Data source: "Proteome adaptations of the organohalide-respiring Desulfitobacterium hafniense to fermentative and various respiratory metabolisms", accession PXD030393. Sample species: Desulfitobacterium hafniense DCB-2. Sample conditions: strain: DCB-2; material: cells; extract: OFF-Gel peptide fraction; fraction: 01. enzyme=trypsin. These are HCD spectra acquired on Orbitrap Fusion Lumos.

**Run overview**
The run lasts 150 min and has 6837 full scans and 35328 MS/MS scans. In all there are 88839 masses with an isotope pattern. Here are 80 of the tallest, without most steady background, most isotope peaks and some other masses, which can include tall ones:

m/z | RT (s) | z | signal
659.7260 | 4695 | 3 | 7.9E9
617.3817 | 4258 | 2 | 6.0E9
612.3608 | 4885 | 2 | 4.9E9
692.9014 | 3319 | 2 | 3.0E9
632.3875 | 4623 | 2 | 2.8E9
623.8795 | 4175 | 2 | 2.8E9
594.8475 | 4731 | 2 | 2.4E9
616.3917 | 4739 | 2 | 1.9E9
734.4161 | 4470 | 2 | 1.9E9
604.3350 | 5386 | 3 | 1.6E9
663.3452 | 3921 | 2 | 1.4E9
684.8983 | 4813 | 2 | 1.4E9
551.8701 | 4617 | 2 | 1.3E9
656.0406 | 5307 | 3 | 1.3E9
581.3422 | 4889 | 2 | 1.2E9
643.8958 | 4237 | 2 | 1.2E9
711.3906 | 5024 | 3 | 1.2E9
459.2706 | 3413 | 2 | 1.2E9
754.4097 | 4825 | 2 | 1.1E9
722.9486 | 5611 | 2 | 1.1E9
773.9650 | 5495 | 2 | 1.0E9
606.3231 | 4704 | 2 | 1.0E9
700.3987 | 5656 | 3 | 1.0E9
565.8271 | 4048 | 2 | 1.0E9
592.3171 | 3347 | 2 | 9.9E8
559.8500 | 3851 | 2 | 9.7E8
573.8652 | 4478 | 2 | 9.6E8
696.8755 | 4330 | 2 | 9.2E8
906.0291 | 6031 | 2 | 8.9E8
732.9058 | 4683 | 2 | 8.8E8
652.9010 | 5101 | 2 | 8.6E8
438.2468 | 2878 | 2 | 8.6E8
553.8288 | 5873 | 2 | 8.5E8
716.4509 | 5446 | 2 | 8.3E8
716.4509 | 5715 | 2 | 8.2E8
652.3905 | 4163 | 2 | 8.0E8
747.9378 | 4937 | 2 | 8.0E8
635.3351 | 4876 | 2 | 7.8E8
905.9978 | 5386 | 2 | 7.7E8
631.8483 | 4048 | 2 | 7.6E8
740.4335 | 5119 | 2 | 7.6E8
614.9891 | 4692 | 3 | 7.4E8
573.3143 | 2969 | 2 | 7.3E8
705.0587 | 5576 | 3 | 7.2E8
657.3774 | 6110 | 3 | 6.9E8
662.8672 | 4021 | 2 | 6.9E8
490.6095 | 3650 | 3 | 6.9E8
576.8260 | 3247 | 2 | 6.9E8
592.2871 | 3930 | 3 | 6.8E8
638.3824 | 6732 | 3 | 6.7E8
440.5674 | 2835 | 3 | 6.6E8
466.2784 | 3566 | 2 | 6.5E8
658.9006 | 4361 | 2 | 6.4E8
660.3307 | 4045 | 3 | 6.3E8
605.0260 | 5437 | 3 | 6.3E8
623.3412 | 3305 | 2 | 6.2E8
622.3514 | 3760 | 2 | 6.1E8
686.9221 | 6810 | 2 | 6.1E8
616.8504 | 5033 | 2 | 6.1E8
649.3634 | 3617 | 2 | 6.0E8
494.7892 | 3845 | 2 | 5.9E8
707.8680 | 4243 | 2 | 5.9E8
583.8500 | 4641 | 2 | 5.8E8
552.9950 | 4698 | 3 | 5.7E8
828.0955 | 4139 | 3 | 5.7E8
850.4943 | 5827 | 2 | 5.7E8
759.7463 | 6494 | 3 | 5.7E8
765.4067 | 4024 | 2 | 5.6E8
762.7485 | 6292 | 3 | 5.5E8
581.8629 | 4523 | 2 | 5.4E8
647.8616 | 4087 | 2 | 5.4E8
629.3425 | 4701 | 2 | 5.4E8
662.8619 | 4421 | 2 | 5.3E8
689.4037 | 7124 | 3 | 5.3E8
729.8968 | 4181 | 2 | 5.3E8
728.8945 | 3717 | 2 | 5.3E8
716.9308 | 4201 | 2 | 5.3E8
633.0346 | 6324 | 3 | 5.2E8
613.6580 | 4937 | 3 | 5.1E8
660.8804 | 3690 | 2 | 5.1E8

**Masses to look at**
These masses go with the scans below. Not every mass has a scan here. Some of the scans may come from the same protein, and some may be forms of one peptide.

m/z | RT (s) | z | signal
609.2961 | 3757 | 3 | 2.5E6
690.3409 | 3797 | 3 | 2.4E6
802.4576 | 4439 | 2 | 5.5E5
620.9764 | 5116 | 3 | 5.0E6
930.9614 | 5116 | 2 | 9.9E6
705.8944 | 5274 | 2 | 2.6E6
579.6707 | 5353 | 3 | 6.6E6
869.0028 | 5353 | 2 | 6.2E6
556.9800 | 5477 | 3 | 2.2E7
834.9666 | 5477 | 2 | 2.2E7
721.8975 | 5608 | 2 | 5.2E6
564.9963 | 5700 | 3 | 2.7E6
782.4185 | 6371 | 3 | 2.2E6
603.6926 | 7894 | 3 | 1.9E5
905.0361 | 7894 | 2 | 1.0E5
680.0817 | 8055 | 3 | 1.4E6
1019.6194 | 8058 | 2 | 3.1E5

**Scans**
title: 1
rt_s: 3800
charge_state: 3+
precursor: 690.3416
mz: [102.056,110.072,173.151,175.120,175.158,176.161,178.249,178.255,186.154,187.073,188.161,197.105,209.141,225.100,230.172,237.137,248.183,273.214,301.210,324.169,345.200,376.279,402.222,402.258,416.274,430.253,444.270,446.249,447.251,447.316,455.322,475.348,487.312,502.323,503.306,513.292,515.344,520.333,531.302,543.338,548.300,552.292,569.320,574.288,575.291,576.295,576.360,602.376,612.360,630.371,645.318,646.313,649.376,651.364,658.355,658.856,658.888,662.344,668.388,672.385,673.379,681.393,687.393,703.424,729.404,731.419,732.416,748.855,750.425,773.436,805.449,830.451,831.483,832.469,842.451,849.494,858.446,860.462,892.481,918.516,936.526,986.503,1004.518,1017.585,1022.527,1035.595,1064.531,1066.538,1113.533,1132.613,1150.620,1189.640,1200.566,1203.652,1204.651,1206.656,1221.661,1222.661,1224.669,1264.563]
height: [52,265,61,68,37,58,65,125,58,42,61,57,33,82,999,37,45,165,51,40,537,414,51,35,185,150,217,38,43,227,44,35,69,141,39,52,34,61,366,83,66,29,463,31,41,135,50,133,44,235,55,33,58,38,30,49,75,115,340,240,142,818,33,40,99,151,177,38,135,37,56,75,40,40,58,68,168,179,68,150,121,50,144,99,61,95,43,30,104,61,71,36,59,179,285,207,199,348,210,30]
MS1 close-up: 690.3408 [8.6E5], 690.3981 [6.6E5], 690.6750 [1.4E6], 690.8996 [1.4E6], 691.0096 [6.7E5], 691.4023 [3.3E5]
Best hit: (tmt)-AEIEGEM(ox)GDSHVGLH(ox)AR
P(correct): 70%
Ions assigned: 230.172 tag ion | 569.320 y5+ | 668.388 y6+ | 110.072 H immonium | 672.385 b4+ | 858.446 b6+ | 273.214 a1+ | 430.253 b2+ | 1113.533 b9-CH4SO+ | 729.404 b5+ | 543.338 b3+ | 830.451 a6+ | 892.481 y8+ | 175.120 y1+ | 1200.566 b10-CH4SO+ | 805.449 y7+ | 102.056 E immonium | 301.210 b1+ | 1064.531 y10+ | 651.364 y6-NH3+ | 402.258 a2+ | 515.344 a3+ | 1264.563 b10+ | 552.292 y5-NH3+

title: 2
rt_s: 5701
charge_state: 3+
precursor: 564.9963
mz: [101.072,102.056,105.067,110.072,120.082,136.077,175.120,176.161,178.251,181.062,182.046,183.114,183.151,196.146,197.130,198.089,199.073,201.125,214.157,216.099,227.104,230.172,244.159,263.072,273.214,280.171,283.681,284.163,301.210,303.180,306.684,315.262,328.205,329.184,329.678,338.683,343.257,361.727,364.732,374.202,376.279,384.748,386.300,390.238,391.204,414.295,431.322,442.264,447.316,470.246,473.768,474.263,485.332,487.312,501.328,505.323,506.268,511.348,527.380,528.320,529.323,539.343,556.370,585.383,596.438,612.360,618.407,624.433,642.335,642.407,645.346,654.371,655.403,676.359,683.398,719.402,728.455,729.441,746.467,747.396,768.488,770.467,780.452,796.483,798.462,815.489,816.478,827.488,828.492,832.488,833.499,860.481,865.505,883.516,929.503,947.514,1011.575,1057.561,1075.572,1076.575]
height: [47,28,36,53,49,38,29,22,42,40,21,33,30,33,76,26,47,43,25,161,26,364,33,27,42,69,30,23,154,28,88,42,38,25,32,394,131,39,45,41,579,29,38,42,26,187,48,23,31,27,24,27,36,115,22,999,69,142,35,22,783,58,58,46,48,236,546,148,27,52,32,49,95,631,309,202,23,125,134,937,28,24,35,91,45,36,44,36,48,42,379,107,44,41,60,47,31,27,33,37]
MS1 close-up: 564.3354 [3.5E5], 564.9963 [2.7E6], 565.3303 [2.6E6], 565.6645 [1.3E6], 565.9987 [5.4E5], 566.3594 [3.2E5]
Best hit: (tmt)-ALDM(ox)ALSQIEK(tmt)
P(correct): 99%
Ions assigned: 505.323 y2+ | 747.396 b5+ | 529.323 b3+ | 676.359 b4+ | 376.279 y1+ | 618.407 y3+ | 833.499 y5+ | 230.172 tag ion | 683.398 b5-CH4SO+ | 612.360 b4-CH4SO+ | 719.402 a5+ | 414.295 b2+ | 216.099 internal SQ | 301.210 b1+ | 746.467 y4+ | 729.441 y4-NH3+ | 487.312 y2-H2O+ | 860.481 b6+ | 796.483 b6-CH4SO+ | 929.503 b7-H2O+ | 101.072 Q immonium | 947.514 b7+ | 364.732 y4-H2O++ | 816.478 y5-NH3+ | 201.125 internal LS | 273.214 a1+ | 832.488 a6+ | 883.516 b7-CH4SO+ | 386.300 a2+ | 1076.575 b8+ isotope | 815.489 y5-H2O+ | 244.159 y2-H2O++ | 183.114 internal LS-H2O | 1075.572 b8+ | 1011.575 b8-CH4SO+ | 102.056 E immonium | 1057.561 b8-H2O+ | 263.072 internal DM(ox) | 198.089 internal SQ-H2O | 329.184 internal LSQ | 728.455 y4-H2O+ | 501.328 a3+

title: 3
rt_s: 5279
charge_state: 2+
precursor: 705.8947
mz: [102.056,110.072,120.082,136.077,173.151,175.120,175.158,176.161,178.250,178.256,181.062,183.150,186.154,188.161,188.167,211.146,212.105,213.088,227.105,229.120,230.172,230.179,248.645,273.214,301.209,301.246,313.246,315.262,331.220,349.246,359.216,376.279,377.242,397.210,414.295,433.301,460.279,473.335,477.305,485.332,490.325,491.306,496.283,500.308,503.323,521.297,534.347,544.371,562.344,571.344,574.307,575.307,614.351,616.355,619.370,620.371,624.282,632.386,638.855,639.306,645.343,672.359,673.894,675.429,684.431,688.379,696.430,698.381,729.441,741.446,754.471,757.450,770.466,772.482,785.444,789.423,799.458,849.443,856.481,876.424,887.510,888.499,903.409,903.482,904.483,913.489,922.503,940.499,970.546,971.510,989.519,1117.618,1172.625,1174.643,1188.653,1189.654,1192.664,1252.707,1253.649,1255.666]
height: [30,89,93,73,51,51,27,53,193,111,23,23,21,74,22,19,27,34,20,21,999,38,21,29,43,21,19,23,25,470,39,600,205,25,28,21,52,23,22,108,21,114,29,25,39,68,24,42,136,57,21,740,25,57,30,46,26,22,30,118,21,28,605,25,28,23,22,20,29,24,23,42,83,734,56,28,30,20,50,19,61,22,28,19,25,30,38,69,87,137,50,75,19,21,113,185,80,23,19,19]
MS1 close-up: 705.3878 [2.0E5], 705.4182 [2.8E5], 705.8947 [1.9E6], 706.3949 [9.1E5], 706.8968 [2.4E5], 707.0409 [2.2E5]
Best hit: (tmt)-FM(ox)DPLADK(tmt)
P(correct): 99%
Ions assigned: 230.172 tag ion | 575.307 b3-CH4SO+ | 772.482 y5+ | 673.894 p-CH4SO++ | 376.279 y1+ | 349.246 a1+ | 377.242 b1+ | 971.510 b7-CH4SO+ | 562.344 y3+ | 639.306 b3+ | 491.306 y2+ | 120.082 F immonium | 970.546 y7-CH4SO+ | 887.510 y6+ | 785.444 b5-CH4SO+ | 460.279 b2-CH4SO+ | 856.481 b6-CH4SO+ | 496.283 a2+ | 672.359 b4-CH4SO+ | 397.210 internal DPLA | 675.429 y4+ | 754.471 y5-H2O+ | 849.443 b5+

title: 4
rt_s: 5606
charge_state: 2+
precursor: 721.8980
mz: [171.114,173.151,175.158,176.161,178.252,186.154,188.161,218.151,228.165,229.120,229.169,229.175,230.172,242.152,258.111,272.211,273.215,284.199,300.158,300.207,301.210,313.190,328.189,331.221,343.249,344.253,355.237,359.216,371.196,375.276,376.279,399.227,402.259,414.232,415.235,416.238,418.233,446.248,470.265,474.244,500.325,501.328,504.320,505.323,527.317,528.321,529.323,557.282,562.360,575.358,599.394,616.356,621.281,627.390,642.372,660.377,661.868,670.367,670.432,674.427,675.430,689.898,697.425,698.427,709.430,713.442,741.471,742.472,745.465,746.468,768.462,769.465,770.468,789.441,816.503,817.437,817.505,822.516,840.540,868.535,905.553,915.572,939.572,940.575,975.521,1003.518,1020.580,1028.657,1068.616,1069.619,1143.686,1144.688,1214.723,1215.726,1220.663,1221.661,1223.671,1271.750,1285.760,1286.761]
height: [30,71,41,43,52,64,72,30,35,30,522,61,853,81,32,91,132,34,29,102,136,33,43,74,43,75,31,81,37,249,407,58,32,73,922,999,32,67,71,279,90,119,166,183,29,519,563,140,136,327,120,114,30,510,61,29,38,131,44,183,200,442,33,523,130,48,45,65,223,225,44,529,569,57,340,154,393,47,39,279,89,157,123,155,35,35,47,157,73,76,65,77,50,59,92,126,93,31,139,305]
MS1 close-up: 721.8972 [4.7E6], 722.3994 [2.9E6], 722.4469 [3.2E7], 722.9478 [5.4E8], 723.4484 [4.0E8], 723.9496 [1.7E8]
Best hit: (tmt)-EDM(ox)IFWK(tmt)
P(correct): 90%
Ions assigned: 230.172 tag ion | 689.898 p-CH4SO++ | 376.279 y1+ | 474.244 b2+ | 817.437 b5-CH4SO+ | 557.282 b3-CH4SO+ | 562.360 y2+ | 670.367 b4-CH4SO+ | 709.430 y3+ | 905.553 y5-CH4SO+ | 359.216 b1+ | 331.221 a1+ | 446.248 a2+ | 1020.580 y6-CH4SO+ | 822.516 y4+ | 1003.518 b6-CH4SO+ | 621.281 b3+

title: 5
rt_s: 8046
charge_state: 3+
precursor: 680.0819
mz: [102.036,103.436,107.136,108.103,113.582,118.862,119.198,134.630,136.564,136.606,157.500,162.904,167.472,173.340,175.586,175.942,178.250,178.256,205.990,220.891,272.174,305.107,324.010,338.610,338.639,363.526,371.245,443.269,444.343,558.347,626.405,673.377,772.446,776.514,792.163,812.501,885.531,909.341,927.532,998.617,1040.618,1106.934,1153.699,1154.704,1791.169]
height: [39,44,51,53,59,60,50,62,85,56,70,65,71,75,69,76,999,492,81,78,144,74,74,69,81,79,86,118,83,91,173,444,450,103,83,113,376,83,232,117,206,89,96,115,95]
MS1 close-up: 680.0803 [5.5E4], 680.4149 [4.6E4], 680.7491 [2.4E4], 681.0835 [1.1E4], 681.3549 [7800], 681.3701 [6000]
Best hit: (tmt)-SGAIDVIIIDSVAALVPR
P(correct): 99%
Ions assigned: 772.446 b6+ | 673.377 b5+ | 885.531 b7+ | 927.532 y9+ | 1040.618 y10+ | 626.405 y6+ | 272.174 y2+ | 998.617 b8+ | 1154.704 y11+ isotope | 812.501 y8+ | 1153.699 y11+ | 558.347 b4+ | 371.245 y3+

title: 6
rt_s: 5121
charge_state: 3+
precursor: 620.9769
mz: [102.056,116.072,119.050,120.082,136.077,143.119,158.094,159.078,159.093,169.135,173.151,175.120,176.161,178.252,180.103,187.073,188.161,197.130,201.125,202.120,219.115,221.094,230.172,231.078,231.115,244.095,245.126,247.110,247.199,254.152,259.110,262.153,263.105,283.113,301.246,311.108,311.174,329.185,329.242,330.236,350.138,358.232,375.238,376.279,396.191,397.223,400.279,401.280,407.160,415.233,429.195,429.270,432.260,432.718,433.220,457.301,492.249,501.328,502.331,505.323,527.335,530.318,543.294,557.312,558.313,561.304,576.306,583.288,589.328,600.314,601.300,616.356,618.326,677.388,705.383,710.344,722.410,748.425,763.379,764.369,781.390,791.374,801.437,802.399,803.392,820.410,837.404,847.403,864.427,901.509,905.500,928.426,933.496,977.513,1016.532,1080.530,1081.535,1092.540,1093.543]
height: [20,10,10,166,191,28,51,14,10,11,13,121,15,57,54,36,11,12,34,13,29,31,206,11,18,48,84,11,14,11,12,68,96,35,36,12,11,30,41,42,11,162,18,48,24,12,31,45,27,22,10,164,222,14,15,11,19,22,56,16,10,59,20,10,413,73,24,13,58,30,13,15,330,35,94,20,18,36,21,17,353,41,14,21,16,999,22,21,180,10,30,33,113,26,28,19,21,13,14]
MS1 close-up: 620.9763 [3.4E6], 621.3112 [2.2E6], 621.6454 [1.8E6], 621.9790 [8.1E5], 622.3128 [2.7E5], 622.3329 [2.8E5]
Best hit: (tmt)-QAEFDIM(ox)YGEGISR
P(correct): 99%
Ions assigned: 820.410 b5+ | 558.313 b3+ | 781.390 y7+ | 618.326 y6+ | 432.260 y4+ | 230.172 tag ion | 136.077 Y immonium | 864.427 y8-CH4SO+ | 120.082 F immonium | 429.270 b2+ | 358.232 b1+ | 175.120 y1+ | 933.496 b6+ | 263.105 internal FD | 705.383 b4+ | 245.126 y2-NH3+ | 561.304 y5+ | 262.153 y2+ | 530.318 a3+ | 158.094 y1-NH3+ | 244.095 internal GEG | 330.236 a1+ | 187.073 internal GE | 677.388 a4+ | 283.113 internal M(ox)Y-CO | 201.125 internal IS | 928.426 y8+ | 221.094 internal YG | 600.314 y6-H2O+ | 905.500 a6+ | 1016.532 b7-CH4SO+ | 407.160 internal YGEG | 977.513 y9-CH4SO+ | 415.233 y4-NH3+ | 1081.535 b7+ isotope | 763.379 y7-H2O+ | 802.399 b5-H2O+ | 543.294 y5-H2O+ | 102.056 E immonium | 1080.530 b7+ | 375.238 y3+ | 764.369 y7-NH3+ | 803.392 b5-NH3+ | 159.078 internal GE-CO | 1093.543 y10-CH4SO+ isotope | 601.300 y6-NH3+ | 1092.540 y10-CH4SO+ | 311.108 internal M(ox)Y | 350.138 internal YGE

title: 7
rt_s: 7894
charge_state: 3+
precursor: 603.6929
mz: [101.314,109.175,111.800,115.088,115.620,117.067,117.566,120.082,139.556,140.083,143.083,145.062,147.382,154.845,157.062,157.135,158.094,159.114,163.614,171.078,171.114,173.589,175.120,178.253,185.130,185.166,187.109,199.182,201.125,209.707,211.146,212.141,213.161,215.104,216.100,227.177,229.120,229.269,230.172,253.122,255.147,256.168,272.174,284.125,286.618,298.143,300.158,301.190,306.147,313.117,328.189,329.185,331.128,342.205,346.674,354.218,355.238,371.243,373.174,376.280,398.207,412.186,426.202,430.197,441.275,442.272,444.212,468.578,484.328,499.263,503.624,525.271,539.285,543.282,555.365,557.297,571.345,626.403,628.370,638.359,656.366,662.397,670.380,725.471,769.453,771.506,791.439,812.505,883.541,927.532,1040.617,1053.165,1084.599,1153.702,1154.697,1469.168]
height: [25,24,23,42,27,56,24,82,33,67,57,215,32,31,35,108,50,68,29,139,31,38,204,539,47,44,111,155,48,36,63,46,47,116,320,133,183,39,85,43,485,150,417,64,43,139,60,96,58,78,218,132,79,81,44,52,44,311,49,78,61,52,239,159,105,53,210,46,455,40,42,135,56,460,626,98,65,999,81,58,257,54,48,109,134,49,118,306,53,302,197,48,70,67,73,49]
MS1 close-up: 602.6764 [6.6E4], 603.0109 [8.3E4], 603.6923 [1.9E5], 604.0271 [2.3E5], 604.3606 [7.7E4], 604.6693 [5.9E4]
Against scan 5, this peptide measures about 229.17 Da lighter. Recurring here: that scan's y2+, y3+, y6+, y8+, y9+, y10+ and y11+. Moved by the same mass: scan 5's b4+ to 329.185, b5+ to 444.212, b6+ to 543.282, b7+ to 656.366, b8+ to 769.453.
Best hit: SGAIDVIIIDSVAALVPR
P(correct): 99%
Ions assigned: 626.403 y6+ | 555.365 y5+ | 255.147 y2-NH3+ | 543.282 b6+ | 484.328 y4+ | 272.174 y2+ | 216.100 b3+ | 371.243 y3+ | 812.505 y8+ | 927.532 y9+ | 656.366 b7+ | 426.202 b5-H2O+ | 328.189 internal IDV | 145.062 b2+ | 444.212 b5+ | 175.120 y1+ | 1040.617 y10+ | 229.120 internal ID | 199.182 internal II-CO | 256.168 internal AAL | 525.271 b6-H2O+ | 769.453 b8+ | 227.177 internal II | 329.185 b4+ | 215.104 internal DV | 187.109 internal SV | 725.471 y7+ | 157.135 internal AI-CO | 441.275 internal IDVI | 301.190 a4+ | 628.370 a7+ | 342.205 internal IID | 1154.697 y11+ isotope | 1084.599 b11+ | 159.114 internal SV-CO | 1153.702 y11+ | 300.158 internal AID | 638.359 b7-H2O+ | 143.083 internal AA | 117.067 a2+ | 354.218 y3-NH3+ | 158.094 y1-NH3+ | 373.174 internal DSVA | 201.125 internal ID-CO | 213.161 internal VI | 185.130 internal AI | 355.238 internal VAAL | 185.166 internal VI-CO | 115.088 internal AA-CO | 171.114 internal VA

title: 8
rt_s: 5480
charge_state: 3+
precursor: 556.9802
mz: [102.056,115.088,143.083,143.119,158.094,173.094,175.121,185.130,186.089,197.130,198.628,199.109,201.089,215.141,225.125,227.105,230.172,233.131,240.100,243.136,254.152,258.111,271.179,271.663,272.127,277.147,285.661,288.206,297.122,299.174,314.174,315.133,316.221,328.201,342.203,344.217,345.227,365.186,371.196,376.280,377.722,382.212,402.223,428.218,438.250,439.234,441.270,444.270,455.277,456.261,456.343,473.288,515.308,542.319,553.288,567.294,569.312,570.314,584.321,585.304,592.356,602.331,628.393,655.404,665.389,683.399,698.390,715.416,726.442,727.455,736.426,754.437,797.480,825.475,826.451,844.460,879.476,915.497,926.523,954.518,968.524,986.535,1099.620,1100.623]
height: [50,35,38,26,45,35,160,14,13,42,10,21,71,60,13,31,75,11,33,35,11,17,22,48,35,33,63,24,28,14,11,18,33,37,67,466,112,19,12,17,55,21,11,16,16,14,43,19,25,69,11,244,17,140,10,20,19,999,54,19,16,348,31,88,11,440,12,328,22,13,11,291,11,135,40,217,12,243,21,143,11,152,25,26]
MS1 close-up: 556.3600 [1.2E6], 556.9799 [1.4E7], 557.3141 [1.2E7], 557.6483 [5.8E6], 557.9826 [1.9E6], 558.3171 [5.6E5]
Best hit: (tmt)-NPEIAAEIEQGIR
P(correct): 99%
Ions assigned: 570.314 b3+ | 344.217 b1+ | 683.399 b4+ | 602.331 y5+ | 715.416 y6+ | 754.437 b5+ | 473.288 y4+ | 915.497 y8+ | 844.460 y7+ | 175.121 y1+ | 986.535 y9+ | 954.518 b7+ | 542.319 a3+ | 825.475 b6+ | 345.227 y3+ | 655.404 a4+ | 230.172 tag ion | 201.089 internal AE | 456.261 y4-NH3+ | 215.141 internal EI-CO | 584.321 y5-H2O+ | 102.056 E immonium | 158.094 y1-NH3+ | 441.270 b2+ | 826.451 y7-H2O+ | 143.083 internal AA | 328.201 y3-NH3+ | 115.088 internal AA-CO | 272.127 internal AAE | 243.136 internal EI | 173.094 internal AE-CO | 316.221 a1+ | 240.100 internal EQ-H2O | 227.105 internal PE | 297.122 internal EQG-H2O | 1100.623 y10+ isotope | 1099.620 y10+ | 455.277 y4-H2O+ | 288.206 y2+ | 726.442 a5+ | 271.179 y2-NH3+ | 199.109 internal PE-CO | 926.523 a7+ | 585.304 y5-NH3+ | 315.133 internal EQG | 258.111 internal EQ | 428.218 internal IEQG | 185.130 internal IA | 299.174 internal QGI | 186.089 internal QG | 225.125 internal EI-H2O | 371.196 internal IEQ | 698.390 y6-NH3+ | 736.426 b5-H2O+ | 797.480 a6+ | 665.389 b4-H2O+ | 314.174 internal EIA | 968.524 y9-H2O+ | 553.288 b3-NH3+

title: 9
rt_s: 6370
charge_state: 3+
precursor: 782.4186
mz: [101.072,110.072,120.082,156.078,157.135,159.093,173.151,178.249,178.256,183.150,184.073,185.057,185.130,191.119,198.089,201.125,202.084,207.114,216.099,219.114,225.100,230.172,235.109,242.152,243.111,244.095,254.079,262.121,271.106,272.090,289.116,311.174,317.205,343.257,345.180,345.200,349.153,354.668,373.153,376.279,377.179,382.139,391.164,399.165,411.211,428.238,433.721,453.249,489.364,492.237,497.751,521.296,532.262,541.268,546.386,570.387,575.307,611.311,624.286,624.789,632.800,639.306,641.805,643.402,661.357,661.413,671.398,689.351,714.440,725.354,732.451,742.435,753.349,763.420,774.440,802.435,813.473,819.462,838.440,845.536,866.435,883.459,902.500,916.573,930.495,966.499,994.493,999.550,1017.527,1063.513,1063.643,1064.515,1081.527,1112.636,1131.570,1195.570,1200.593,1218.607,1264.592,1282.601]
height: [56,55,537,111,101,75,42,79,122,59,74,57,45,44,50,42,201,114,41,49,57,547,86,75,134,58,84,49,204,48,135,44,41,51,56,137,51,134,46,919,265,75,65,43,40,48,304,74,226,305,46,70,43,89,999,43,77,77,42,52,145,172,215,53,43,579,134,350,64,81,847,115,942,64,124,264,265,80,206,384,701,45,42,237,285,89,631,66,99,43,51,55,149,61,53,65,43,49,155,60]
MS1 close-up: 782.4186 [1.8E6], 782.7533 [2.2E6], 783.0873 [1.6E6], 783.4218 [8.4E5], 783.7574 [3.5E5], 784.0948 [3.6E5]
Best hit: (tmt)-DM(ox)FNLQSNSFAIADGLK(tmt)
P(correct): 99%
Ions assigned: 546.386 y3+ | 753.349 b4+ | 376.279 y1+ | 732.451 y5+ | 866.435 b5+ | 994.493 b6+ | 661.413 y4+ | 230.172 tag ion | 120.082 F immonium | 845.536 y6+ | 689.351 b4-CH4SO+ | 492.237 b2+ | 930.495 b6-CH4SO+ | 802.435 b5-CH4SO+ | 916.573 y7+ | 489.364 y2+ | 838.440 a5+ | 271.106 internal SNS-H2O | 202.084 internal SN | 639.306 b3+ | 1264.592 b9-H2O+ | 1081.527 b7+ | 345.200 b1+ | 289.116 internal SNS | 207.114 internal SF-CO | 157.135 internal AI-CO | 1017.527 b7-CH4SO+ | 966.499 a6+ | 235.109 internal SF | 725.354 a4+ | 575.307 b3-CH4SO+ | 611.311 a3+ | 242.152 internal LQ | 184.073 internal SN-H2O | 1195.570 b8+ | 714.440 y5-H2O+ | 1282.601 b9+ | 244.095 internal ADG | 101.072 Q immonium | 1064.515 b7-H2O+ isotope | 643.402 y4-H2O+ | 1131.570 b8-CH4SO+ | 1063.643 y8+ | 349.153 internal NSF | 198.089 internal QS-H2O | 262.121 internal FN | 1218.607 b9-CH4SO+ | 219.114 internal FA | 428.238 b2-CH4SO+ | 185.130 internal AI | 191.119 internal FA-CO | 1063.513 b7-H2O+ | 216.099 internal QS | 317.205 a1+

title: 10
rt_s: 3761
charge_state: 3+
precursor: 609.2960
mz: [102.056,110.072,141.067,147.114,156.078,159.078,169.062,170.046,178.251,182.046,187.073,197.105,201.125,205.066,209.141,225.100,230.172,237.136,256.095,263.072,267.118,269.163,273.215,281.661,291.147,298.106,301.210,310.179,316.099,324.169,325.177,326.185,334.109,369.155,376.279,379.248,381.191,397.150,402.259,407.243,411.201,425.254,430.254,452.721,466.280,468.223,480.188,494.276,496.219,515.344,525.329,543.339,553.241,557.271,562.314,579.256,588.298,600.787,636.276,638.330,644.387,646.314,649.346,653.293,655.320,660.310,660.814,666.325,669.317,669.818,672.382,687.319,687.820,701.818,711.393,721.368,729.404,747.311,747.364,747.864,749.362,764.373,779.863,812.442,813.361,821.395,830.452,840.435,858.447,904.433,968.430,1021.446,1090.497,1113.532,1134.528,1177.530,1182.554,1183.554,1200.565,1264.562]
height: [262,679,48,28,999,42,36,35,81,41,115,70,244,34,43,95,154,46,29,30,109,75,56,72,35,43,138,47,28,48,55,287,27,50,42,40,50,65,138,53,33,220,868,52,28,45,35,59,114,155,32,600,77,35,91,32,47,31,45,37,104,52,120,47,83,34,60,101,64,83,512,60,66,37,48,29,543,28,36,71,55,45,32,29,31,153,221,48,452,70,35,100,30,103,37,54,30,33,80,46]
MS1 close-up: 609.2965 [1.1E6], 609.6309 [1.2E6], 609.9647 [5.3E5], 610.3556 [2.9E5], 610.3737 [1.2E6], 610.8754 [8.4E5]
Best hit: (tmt)-AEIEGEM(ox)GDSHVGLH
P(correct): 99%
Ions assigned: 156.078 y1+ | 430.254 b2+ | 110.072 H immonium | 543.339 b3+ | 729.404 b5+ | 672.382 b4+ | 858.447 b6+ | 326.185 y3+ | 102.056 E immonium | 830.452 a6+ | 425.254 y4+ | 515.344 a3+ | 230.172 tag ion | 821.395 y8+ | 301.210 b1+ | 402.259 a2+ | 649.346 y6+ | 187.073 internal EG | 644.387 a4+ | 1113.532 b9-CH4SO+ | 225.100 internal SH | 562.314 y5+ | 1200.565 b10-CH4SO+ | 269.163 y2+ | 281.661 y5++ | 904.433 y9-CH4SO+ | 197.105 internal SH-CO | 397.150 internal GDSH | 273.215 a1+ | 325.177 y6++ | 1177.530 b9+ | 407.243 y4-H2O+ | 381.191 internal SHVG | 711.393 b5-H2O+ | 324.169 internal SHV | 840.435 b6-H2O+ | 1264.562 b10+ | 237.136 internal HV | 764.373 y7+ | 209.141 internal HV-CO | 159.078 internal EG-CO | 169.062 internal EG-H2O | 968.430 y9+ | 205.066 internal M(ox)G | 411.201 y8++ | 525.329 b3-H2O+ | 1090.497 y11-CH4SO+ | 316.099 internal GEM(ox)-H2O | 334.109 internal GEM(ox)

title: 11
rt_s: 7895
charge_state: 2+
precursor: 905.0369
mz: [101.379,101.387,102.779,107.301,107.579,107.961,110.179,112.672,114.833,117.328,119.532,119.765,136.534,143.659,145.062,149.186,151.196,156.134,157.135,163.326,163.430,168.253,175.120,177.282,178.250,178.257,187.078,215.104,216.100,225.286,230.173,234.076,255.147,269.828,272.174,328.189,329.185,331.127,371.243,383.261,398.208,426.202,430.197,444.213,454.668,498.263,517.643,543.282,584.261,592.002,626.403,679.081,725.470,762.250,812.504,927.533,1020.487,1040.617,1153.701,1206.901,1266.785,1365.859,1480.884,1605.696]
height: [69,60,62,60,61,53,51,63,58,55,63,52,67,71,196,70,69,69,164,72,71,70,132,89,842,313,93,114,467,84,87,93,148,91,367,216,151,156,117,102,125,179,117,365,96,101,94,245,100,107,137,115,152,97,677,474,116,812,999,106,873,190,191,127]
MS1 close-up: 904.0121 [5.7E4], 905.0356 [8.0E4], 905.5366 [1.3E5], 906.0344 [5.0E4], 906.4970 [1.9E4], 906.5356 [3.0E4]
Same neutral mass as scan 7, in a different charge state and at about the same time. Shared peaks include that scan's y2+, y3+, y6+, y7+, y8+, y9+, y10+ and y11+.
Best hit: SGAIDVIIIDSVAALVPR
P(correct): 99%
Ions assigned: 1153.701 y11+ | 1266.785 y12+ | 1040.617 y10+ | 812.504 y8+ | 927.533 y9+ | 216.100 b3+ | 272.174 y2+ | 444.213 b5+ | 543.282 b6+ | 328.189 internal IDV | 145.062 b2+ | 1480.884 y14+ | 1365.859 y13+ | 426.202 b5-H2O+ | 725.470 y7+ | 329.185 b4+ | 255.147 y2-NH3+ | 626.403 y6+ | 175.120 y1+ | 371.243 y3+ | 215.104 internal DV

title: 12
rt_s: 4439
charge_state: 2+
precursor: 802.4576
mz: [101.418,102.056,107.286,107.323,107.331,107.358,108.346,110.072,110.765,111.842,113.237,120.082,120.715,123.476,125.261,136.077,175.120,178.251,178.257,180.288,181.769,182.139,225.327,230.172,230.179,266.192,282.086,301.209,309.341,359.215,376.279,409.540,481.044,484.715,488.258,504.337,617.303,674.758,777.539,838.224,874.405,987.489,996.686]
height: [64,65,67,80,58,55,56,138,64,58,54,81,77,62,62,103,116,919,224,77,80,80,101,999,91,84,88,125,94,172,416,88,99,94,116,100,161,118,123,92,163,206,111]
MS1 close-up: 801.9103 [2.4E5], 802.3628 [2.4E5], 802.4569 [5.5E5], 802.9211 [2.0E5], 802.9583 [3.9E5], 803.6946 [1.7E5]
Best hit: (tmt)-EEEQELIQK(tmt)
P(correct): 99%
Ions assigned: 230.172 tag ion | 376.279 y1+ | 987.489 b6+ | 359.215 b1+ | 874.405 b5+ | 617.303 b3+ | 488.258 b2+ | 504.337 y2+ | 102.056 E immonium

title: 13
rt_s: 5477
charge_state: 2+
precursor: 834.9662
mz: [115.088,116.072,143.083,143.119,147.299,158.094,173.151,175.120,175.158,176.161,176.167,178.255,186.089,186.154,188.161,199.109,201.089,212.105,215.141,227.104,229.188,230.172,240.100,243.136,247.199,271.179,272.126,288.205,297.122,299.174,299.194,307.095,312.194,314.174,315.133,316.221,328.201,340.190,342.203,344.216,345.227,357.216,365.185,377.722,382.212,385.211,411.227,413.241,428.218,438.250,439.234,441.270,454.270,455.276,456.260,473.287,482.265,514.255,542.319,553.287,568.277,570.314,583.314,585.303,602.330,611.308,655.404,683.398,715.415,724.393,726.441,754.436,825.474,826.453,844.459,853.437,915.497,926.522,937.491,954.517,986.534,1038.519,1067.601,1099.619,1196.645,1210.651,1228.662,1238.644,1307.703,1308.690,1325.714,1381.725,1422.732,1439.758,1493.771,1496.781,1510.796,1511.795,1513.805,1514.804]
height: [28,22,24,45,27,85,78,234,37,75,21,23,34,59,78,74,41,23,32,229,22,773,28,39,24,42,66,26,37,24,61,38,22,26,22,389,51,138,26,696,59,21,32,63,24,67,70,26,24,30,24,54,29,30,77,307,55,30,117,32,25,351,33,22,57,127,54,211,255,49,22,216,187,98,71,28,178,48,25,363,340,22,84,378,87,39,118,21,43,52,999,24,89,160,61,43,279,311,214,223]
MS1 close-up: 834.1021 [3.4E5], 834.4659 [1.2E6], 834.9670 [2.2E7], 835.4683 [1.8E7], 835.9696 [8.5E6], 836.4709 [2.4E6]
Same neutral mass as scan 8, at another charge and at about the same time. Shared peaks include scan 8's y3+, y4+, y5+, y6+, y7+, y8+, y9+ and y10+.
Best hit: (tmt)-NPEIAAEIEQGIR
P(correct): 99%
Ions assigned: 1325.714 y12+ | 230.172 tag ion | 344.216 b1+ | 316.221 a1+ | 1099.619 y10+ | 954.517 b7+ | 570.314 b3+ | 986.534 y9+ | 473.287 y4+ | 715.415 y6+ | 175.120 y1+ | 227.104 internal PE | 754.436 b5+ | 683.398 b4+ | 825.474 b6+ | 915.497 y8+ | 340.190 internal PEI | 611.308 internal PEIAAE | 1228.662 y11+ | 542.319 a3+ | 826.453 p-NH3++ | 1196.645 b9+ | 158.094 y1-NH3+ | 1067.601 b8+ | 456.260 y4-NH3+ | 199.109 internal PE-CO | 844.459 y7+ | 411.227 internal PEIA | 385.211 internal EIAA | 272.126 internal AAE | 345.227 y3+ | 602.330 y5+ | 482.265 internal PEIAA | 655.404 a4+ | 441.270 b2+ | 1308.690 y12-NH3+ | 328.201 y3-NH3+ | 926.522 a7+ | 1307.703 y12-H2O+ | 271.179 y2-NH3+ | 201.089 internal AE | 1210.651 y11-H2O+ | 243.136 internal EI | 297.122 internal EQG-H2O | 186.089 internal QG | 553.287 b3-NH3+ | 215.141 internal EI-CO | 455.276 y4-H2O+ | 115.088 internal AA-CO | 314.174 internal EIA | 288.205 y2+ | 937.491 b7-NH3+ | 1381.725 b11+ | 143.083 internal AA | 428.218 internal IEQG | 299.174 internal QGI | 315.133 internal EQG | 585.303 y5-NH3+ | 726.441 a5+

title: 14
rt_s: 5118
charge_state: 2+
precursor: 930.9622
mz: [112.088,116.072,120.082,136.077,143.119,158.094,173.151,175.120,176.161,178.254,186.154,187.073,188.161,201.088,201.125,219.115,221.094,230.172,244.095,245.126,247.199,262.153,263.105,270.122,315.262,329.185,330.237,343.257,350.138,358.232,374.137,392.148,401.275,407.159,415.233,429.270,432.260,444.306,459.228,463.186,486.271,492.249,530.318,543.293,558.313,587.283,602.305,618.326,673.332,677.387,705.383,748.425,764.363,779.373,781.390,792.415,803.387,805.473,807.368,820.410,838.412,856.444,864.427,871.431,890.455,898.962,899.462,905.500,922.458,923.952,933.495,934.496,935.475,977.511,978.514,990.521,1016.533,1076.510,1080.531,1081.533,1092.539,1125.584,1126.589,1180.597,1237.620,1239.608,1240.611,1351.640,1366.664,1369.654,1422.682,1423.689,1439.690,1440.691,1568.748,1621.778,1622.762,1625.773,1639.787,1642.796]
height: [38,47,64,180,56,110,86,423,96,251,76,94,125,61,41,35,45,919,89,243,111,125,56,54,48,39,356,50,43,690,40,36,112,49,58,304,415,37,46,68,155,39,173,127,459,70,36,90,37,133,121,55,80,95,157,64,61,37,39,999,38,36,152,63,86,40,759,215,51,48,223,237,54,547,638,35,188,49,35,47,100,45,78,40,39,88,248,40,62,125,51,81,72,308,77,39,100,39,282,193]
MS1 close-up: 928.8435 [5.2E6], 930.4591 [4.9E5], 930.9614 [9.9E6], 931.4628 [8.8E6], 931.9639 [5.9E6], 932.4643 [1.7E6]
Same neutral mass as scan 6, at another charge and at about the same time. The peaks in common include scan 6's b5+, b6+, b7+, y1+, y2+, y4+, y6+ and y7+.
Best hit: (tmt)-QAEFDIM(ox)YGEGISR
P(correct): 99%
Ions assigned: 820.410 b5+ | 230.172 tag ion | 358.232 b1+ | 978.514 y9-CH4SO+ isotope | 977.511 y9-CH4SO+ | 558.313 b3+ | 175.120 y1+ | 432.260 y4+ | 330.237 a1+ | 429.270 b2+ | 245.126 y2-NH3+ | 934.496 b6+ isotope | 933.495 b6+ | 905.500 a6+ | 1016.533 b7-CH4SO+ | 136.077 Y immonium | 530.318 a3+ | 781.390 y7+ | 864.427 y8-CH4SO+ | 677.387 a4+ | 543.293 y5-H2O+ | 262.153 y2+ | 705.383 b4+ | 401.275 a2+ | 158.094 y1-NH3+ | 1092.539 y10-CH4SO+ | 618.326 y6+ | 244.095 internal GEG | 1239.608 y11-CH4SO+ | 1423.689 b11-CH4SO+ isotope | 764.363 y7-NH3+ | 1439.690 y13-CH4SO+ | 463.186 internal AEFD | 120.082 F immonium | 792.415 a5+ | 803.387 b5-NH3+ | 415.233 y4-NH3+ | 1422.682 b11-CH4SO+ | 407.159 internal YGEG | 1081.533 b7+ isotope | 350.138 internal YGE | 374.137 internal EFD-H2O | 898.962 p-CH4SO++ | 112.088 R-NH3 immonium | 392.148 internal EFD | 1080.531 b7+

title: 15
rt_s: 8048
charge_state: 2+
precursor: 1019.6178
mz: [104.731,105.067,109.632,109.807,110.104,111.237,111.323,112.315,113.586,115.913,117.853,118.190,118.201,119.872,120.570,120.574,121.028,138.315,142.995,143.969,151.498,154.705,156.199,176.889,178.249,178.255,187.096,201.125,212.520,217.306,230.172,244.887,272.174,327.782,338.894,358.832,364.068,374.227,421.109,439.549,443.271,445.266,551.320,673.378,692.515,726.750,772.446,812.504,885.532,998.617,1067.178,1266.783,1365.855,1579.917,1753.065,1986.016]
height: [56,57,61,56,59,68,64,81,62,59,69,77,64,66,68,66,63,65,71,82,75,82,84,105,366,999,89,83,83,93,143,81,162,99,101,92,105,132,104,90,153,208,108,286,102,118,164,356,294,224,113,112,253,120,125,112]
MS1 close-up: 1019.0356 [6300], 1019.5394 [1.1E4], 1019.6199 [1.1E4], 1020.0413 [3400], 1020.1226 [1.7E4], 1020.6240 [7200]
Same neutral mass as scan 5, in a different charge state and at about the same time. Shared peaks include that scan's b5+, b6+, b7+, b8+, y2+ and y8+.
Best hit: (tmt)-SGAIDVIIIDSVAALVPR
P(correct): 90%
Ions assigned: 812.504 y8+ | 885.532 b7+ | 673.378 b5+ | 1365.855 y13+ | 998.617 b8+ | 445.266 b3+ | 772.446 b6+ | 272.174 y2+ | 230.172 tag ion | 374.227 b2+ | 1266.783 y12+

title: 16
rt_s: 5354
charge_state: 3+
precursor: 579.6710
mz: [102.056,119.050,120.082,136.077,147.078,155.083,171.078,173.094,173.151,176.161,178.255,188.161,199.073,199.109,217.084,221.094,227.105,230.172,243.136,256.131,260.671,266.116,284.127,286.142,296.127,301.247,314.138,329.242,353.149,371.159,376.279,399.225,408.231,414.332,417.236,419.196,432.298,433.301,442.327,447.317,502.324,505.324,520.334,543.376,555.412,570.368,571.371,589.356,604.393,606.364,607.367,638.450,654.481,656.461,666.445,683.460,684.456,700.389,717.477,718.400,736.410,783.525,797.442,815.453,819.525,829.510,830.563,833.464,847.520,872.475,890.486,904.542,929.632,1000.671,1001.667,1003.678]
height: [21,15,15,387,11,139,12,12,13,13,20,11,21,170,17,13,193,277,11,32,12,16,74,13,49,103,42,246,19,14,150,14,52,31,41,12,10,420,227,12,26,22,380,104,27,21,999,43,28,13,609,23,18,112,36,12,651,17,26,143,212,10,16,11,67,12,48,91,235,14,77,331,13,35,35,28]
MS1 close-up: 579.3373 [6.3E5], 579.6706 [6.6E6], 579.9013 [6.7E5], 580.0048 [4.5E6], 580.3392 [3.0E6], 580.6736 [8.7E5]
Best hit: (tmt)-VIEIYGPESSGK(tmt)
P(correct): 99%
Ions assigned: 571.371 b3+ | 684.456 b4+ | 607.367 y4+ | 433.301 y2+ | 136.077 Y immonium | 520.334 y3+ | 904.542 b6+ | 230.172 tag ion | 329.242 b1+ | 847.520 b5+ | 442.327 b2+ | 736.410 y5+ | 227.105 internal PE | 199.109 internal PE-CO | 376.279 y1+ | 718.400 y5-H2O+ | 155.083 internal GP | 656.461 a4+ | 543.376 a3+ | 301.247 a1+ | 833.464 y6+ | 890.486 y7+ | 284.127 internal GPE | 819.525 a5+ | 408.231 y6-H2O++ | 296.127 internal PES-H2O | 589.356 y4-H2O+ | 314.138 internal PES | 417.236 y6++ | 666.445 b4-H2O+ | 414.332 a2+ | 502.324 y3-H2O+ | 102.056 E immonium | 199.073 internal ES-H2O | 217.084 internal ES | 266.116 internal GPE-H2O | 371.159 internal GPES | 872.475 y7-H2O+ | 221.094 internal YG | 829.510 b5-H2O+ | 260.671 y3++ | 815.453 y6-H2O+ | 243.136 internal IE

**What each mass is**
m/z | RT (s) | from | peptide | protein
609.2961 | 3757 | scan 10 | (tmt)-AEIEGEM(ox)GDSHVGLH | recA
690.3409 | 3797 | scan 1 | (tmt)-AEIEGEM(ox)GDSHVGLH(ox)AR (uncertain) | recA, if the peptide is right
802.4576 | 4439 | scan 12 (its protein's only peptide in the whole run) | (tmt)-EEEQELIQK(tmt) | Aldo/keto reductase (B8FVA5) (rests on one peptide)
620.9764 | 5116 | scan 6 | (tmt)-QAEFDIM(ox)YGEGISR | recA
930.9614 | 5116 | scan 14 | (tmt)-QAEFDIM(ox)YGEGISR | recA
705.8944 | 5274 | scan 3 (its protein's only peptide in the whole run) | (tmt)-FM(ox)DPLADK(tmt) | CDP-diacylglycerol--glycerol-3-phosphate 3-phosphatidyltransferase (B8G085) (rests on one peptide)
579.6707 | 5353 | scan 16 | (tmt)-VIEIYGPESSGK(tmt) | recA
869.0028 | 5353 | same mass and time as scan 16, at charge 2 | (tmt)-VIEIYGPESSGK(tmt) | recA
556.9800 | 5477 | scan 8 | (tmt)-NPEIAAEIEQGIR | recA
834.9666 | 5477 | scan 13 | (tmt)-NPEIAAEIEQGIR | recA
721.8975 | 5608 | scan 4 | (tmt)-EDM(ox)IFWK(tmt) | YdjI (B8G040)
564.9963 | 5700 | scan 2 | (tmt)-ALDM(ox)ALSQIEK(tmt) | recA
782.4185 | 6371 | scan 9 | (tmt)-DM(ox)FNLQSNSFAIADGLK(tmt) | YdjI (B8G040)
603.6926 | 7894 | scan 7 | SGAIDVIIIDSVAALVPR | recA
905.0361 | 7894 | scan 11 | SGAIDVIIIDSVAALVPR | recA
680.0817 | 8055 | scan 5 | (tmt)-SGAIDVIIIDSVAALVPR | recA
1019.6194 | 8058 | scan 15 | (tmt)-SGAIDVIIIDSVAALVPR | recA

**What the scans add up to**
- Scans 2, 5, 6, 7, 8, 10, 11, 13, 14, 15 and 16: 6 peptides of Protein RecA (recA, B8G068). These scans cover residues 9-19, 62-73, 136-168, 258-271 and 313-325 of its 346 residues. Scan 1 may belong here too.
- Scans 4 and 9: 2 peptides of YdjI (Dhaf_3078, B8G040). These scans cover residues 19-25 and 176-192 of its 330 residues.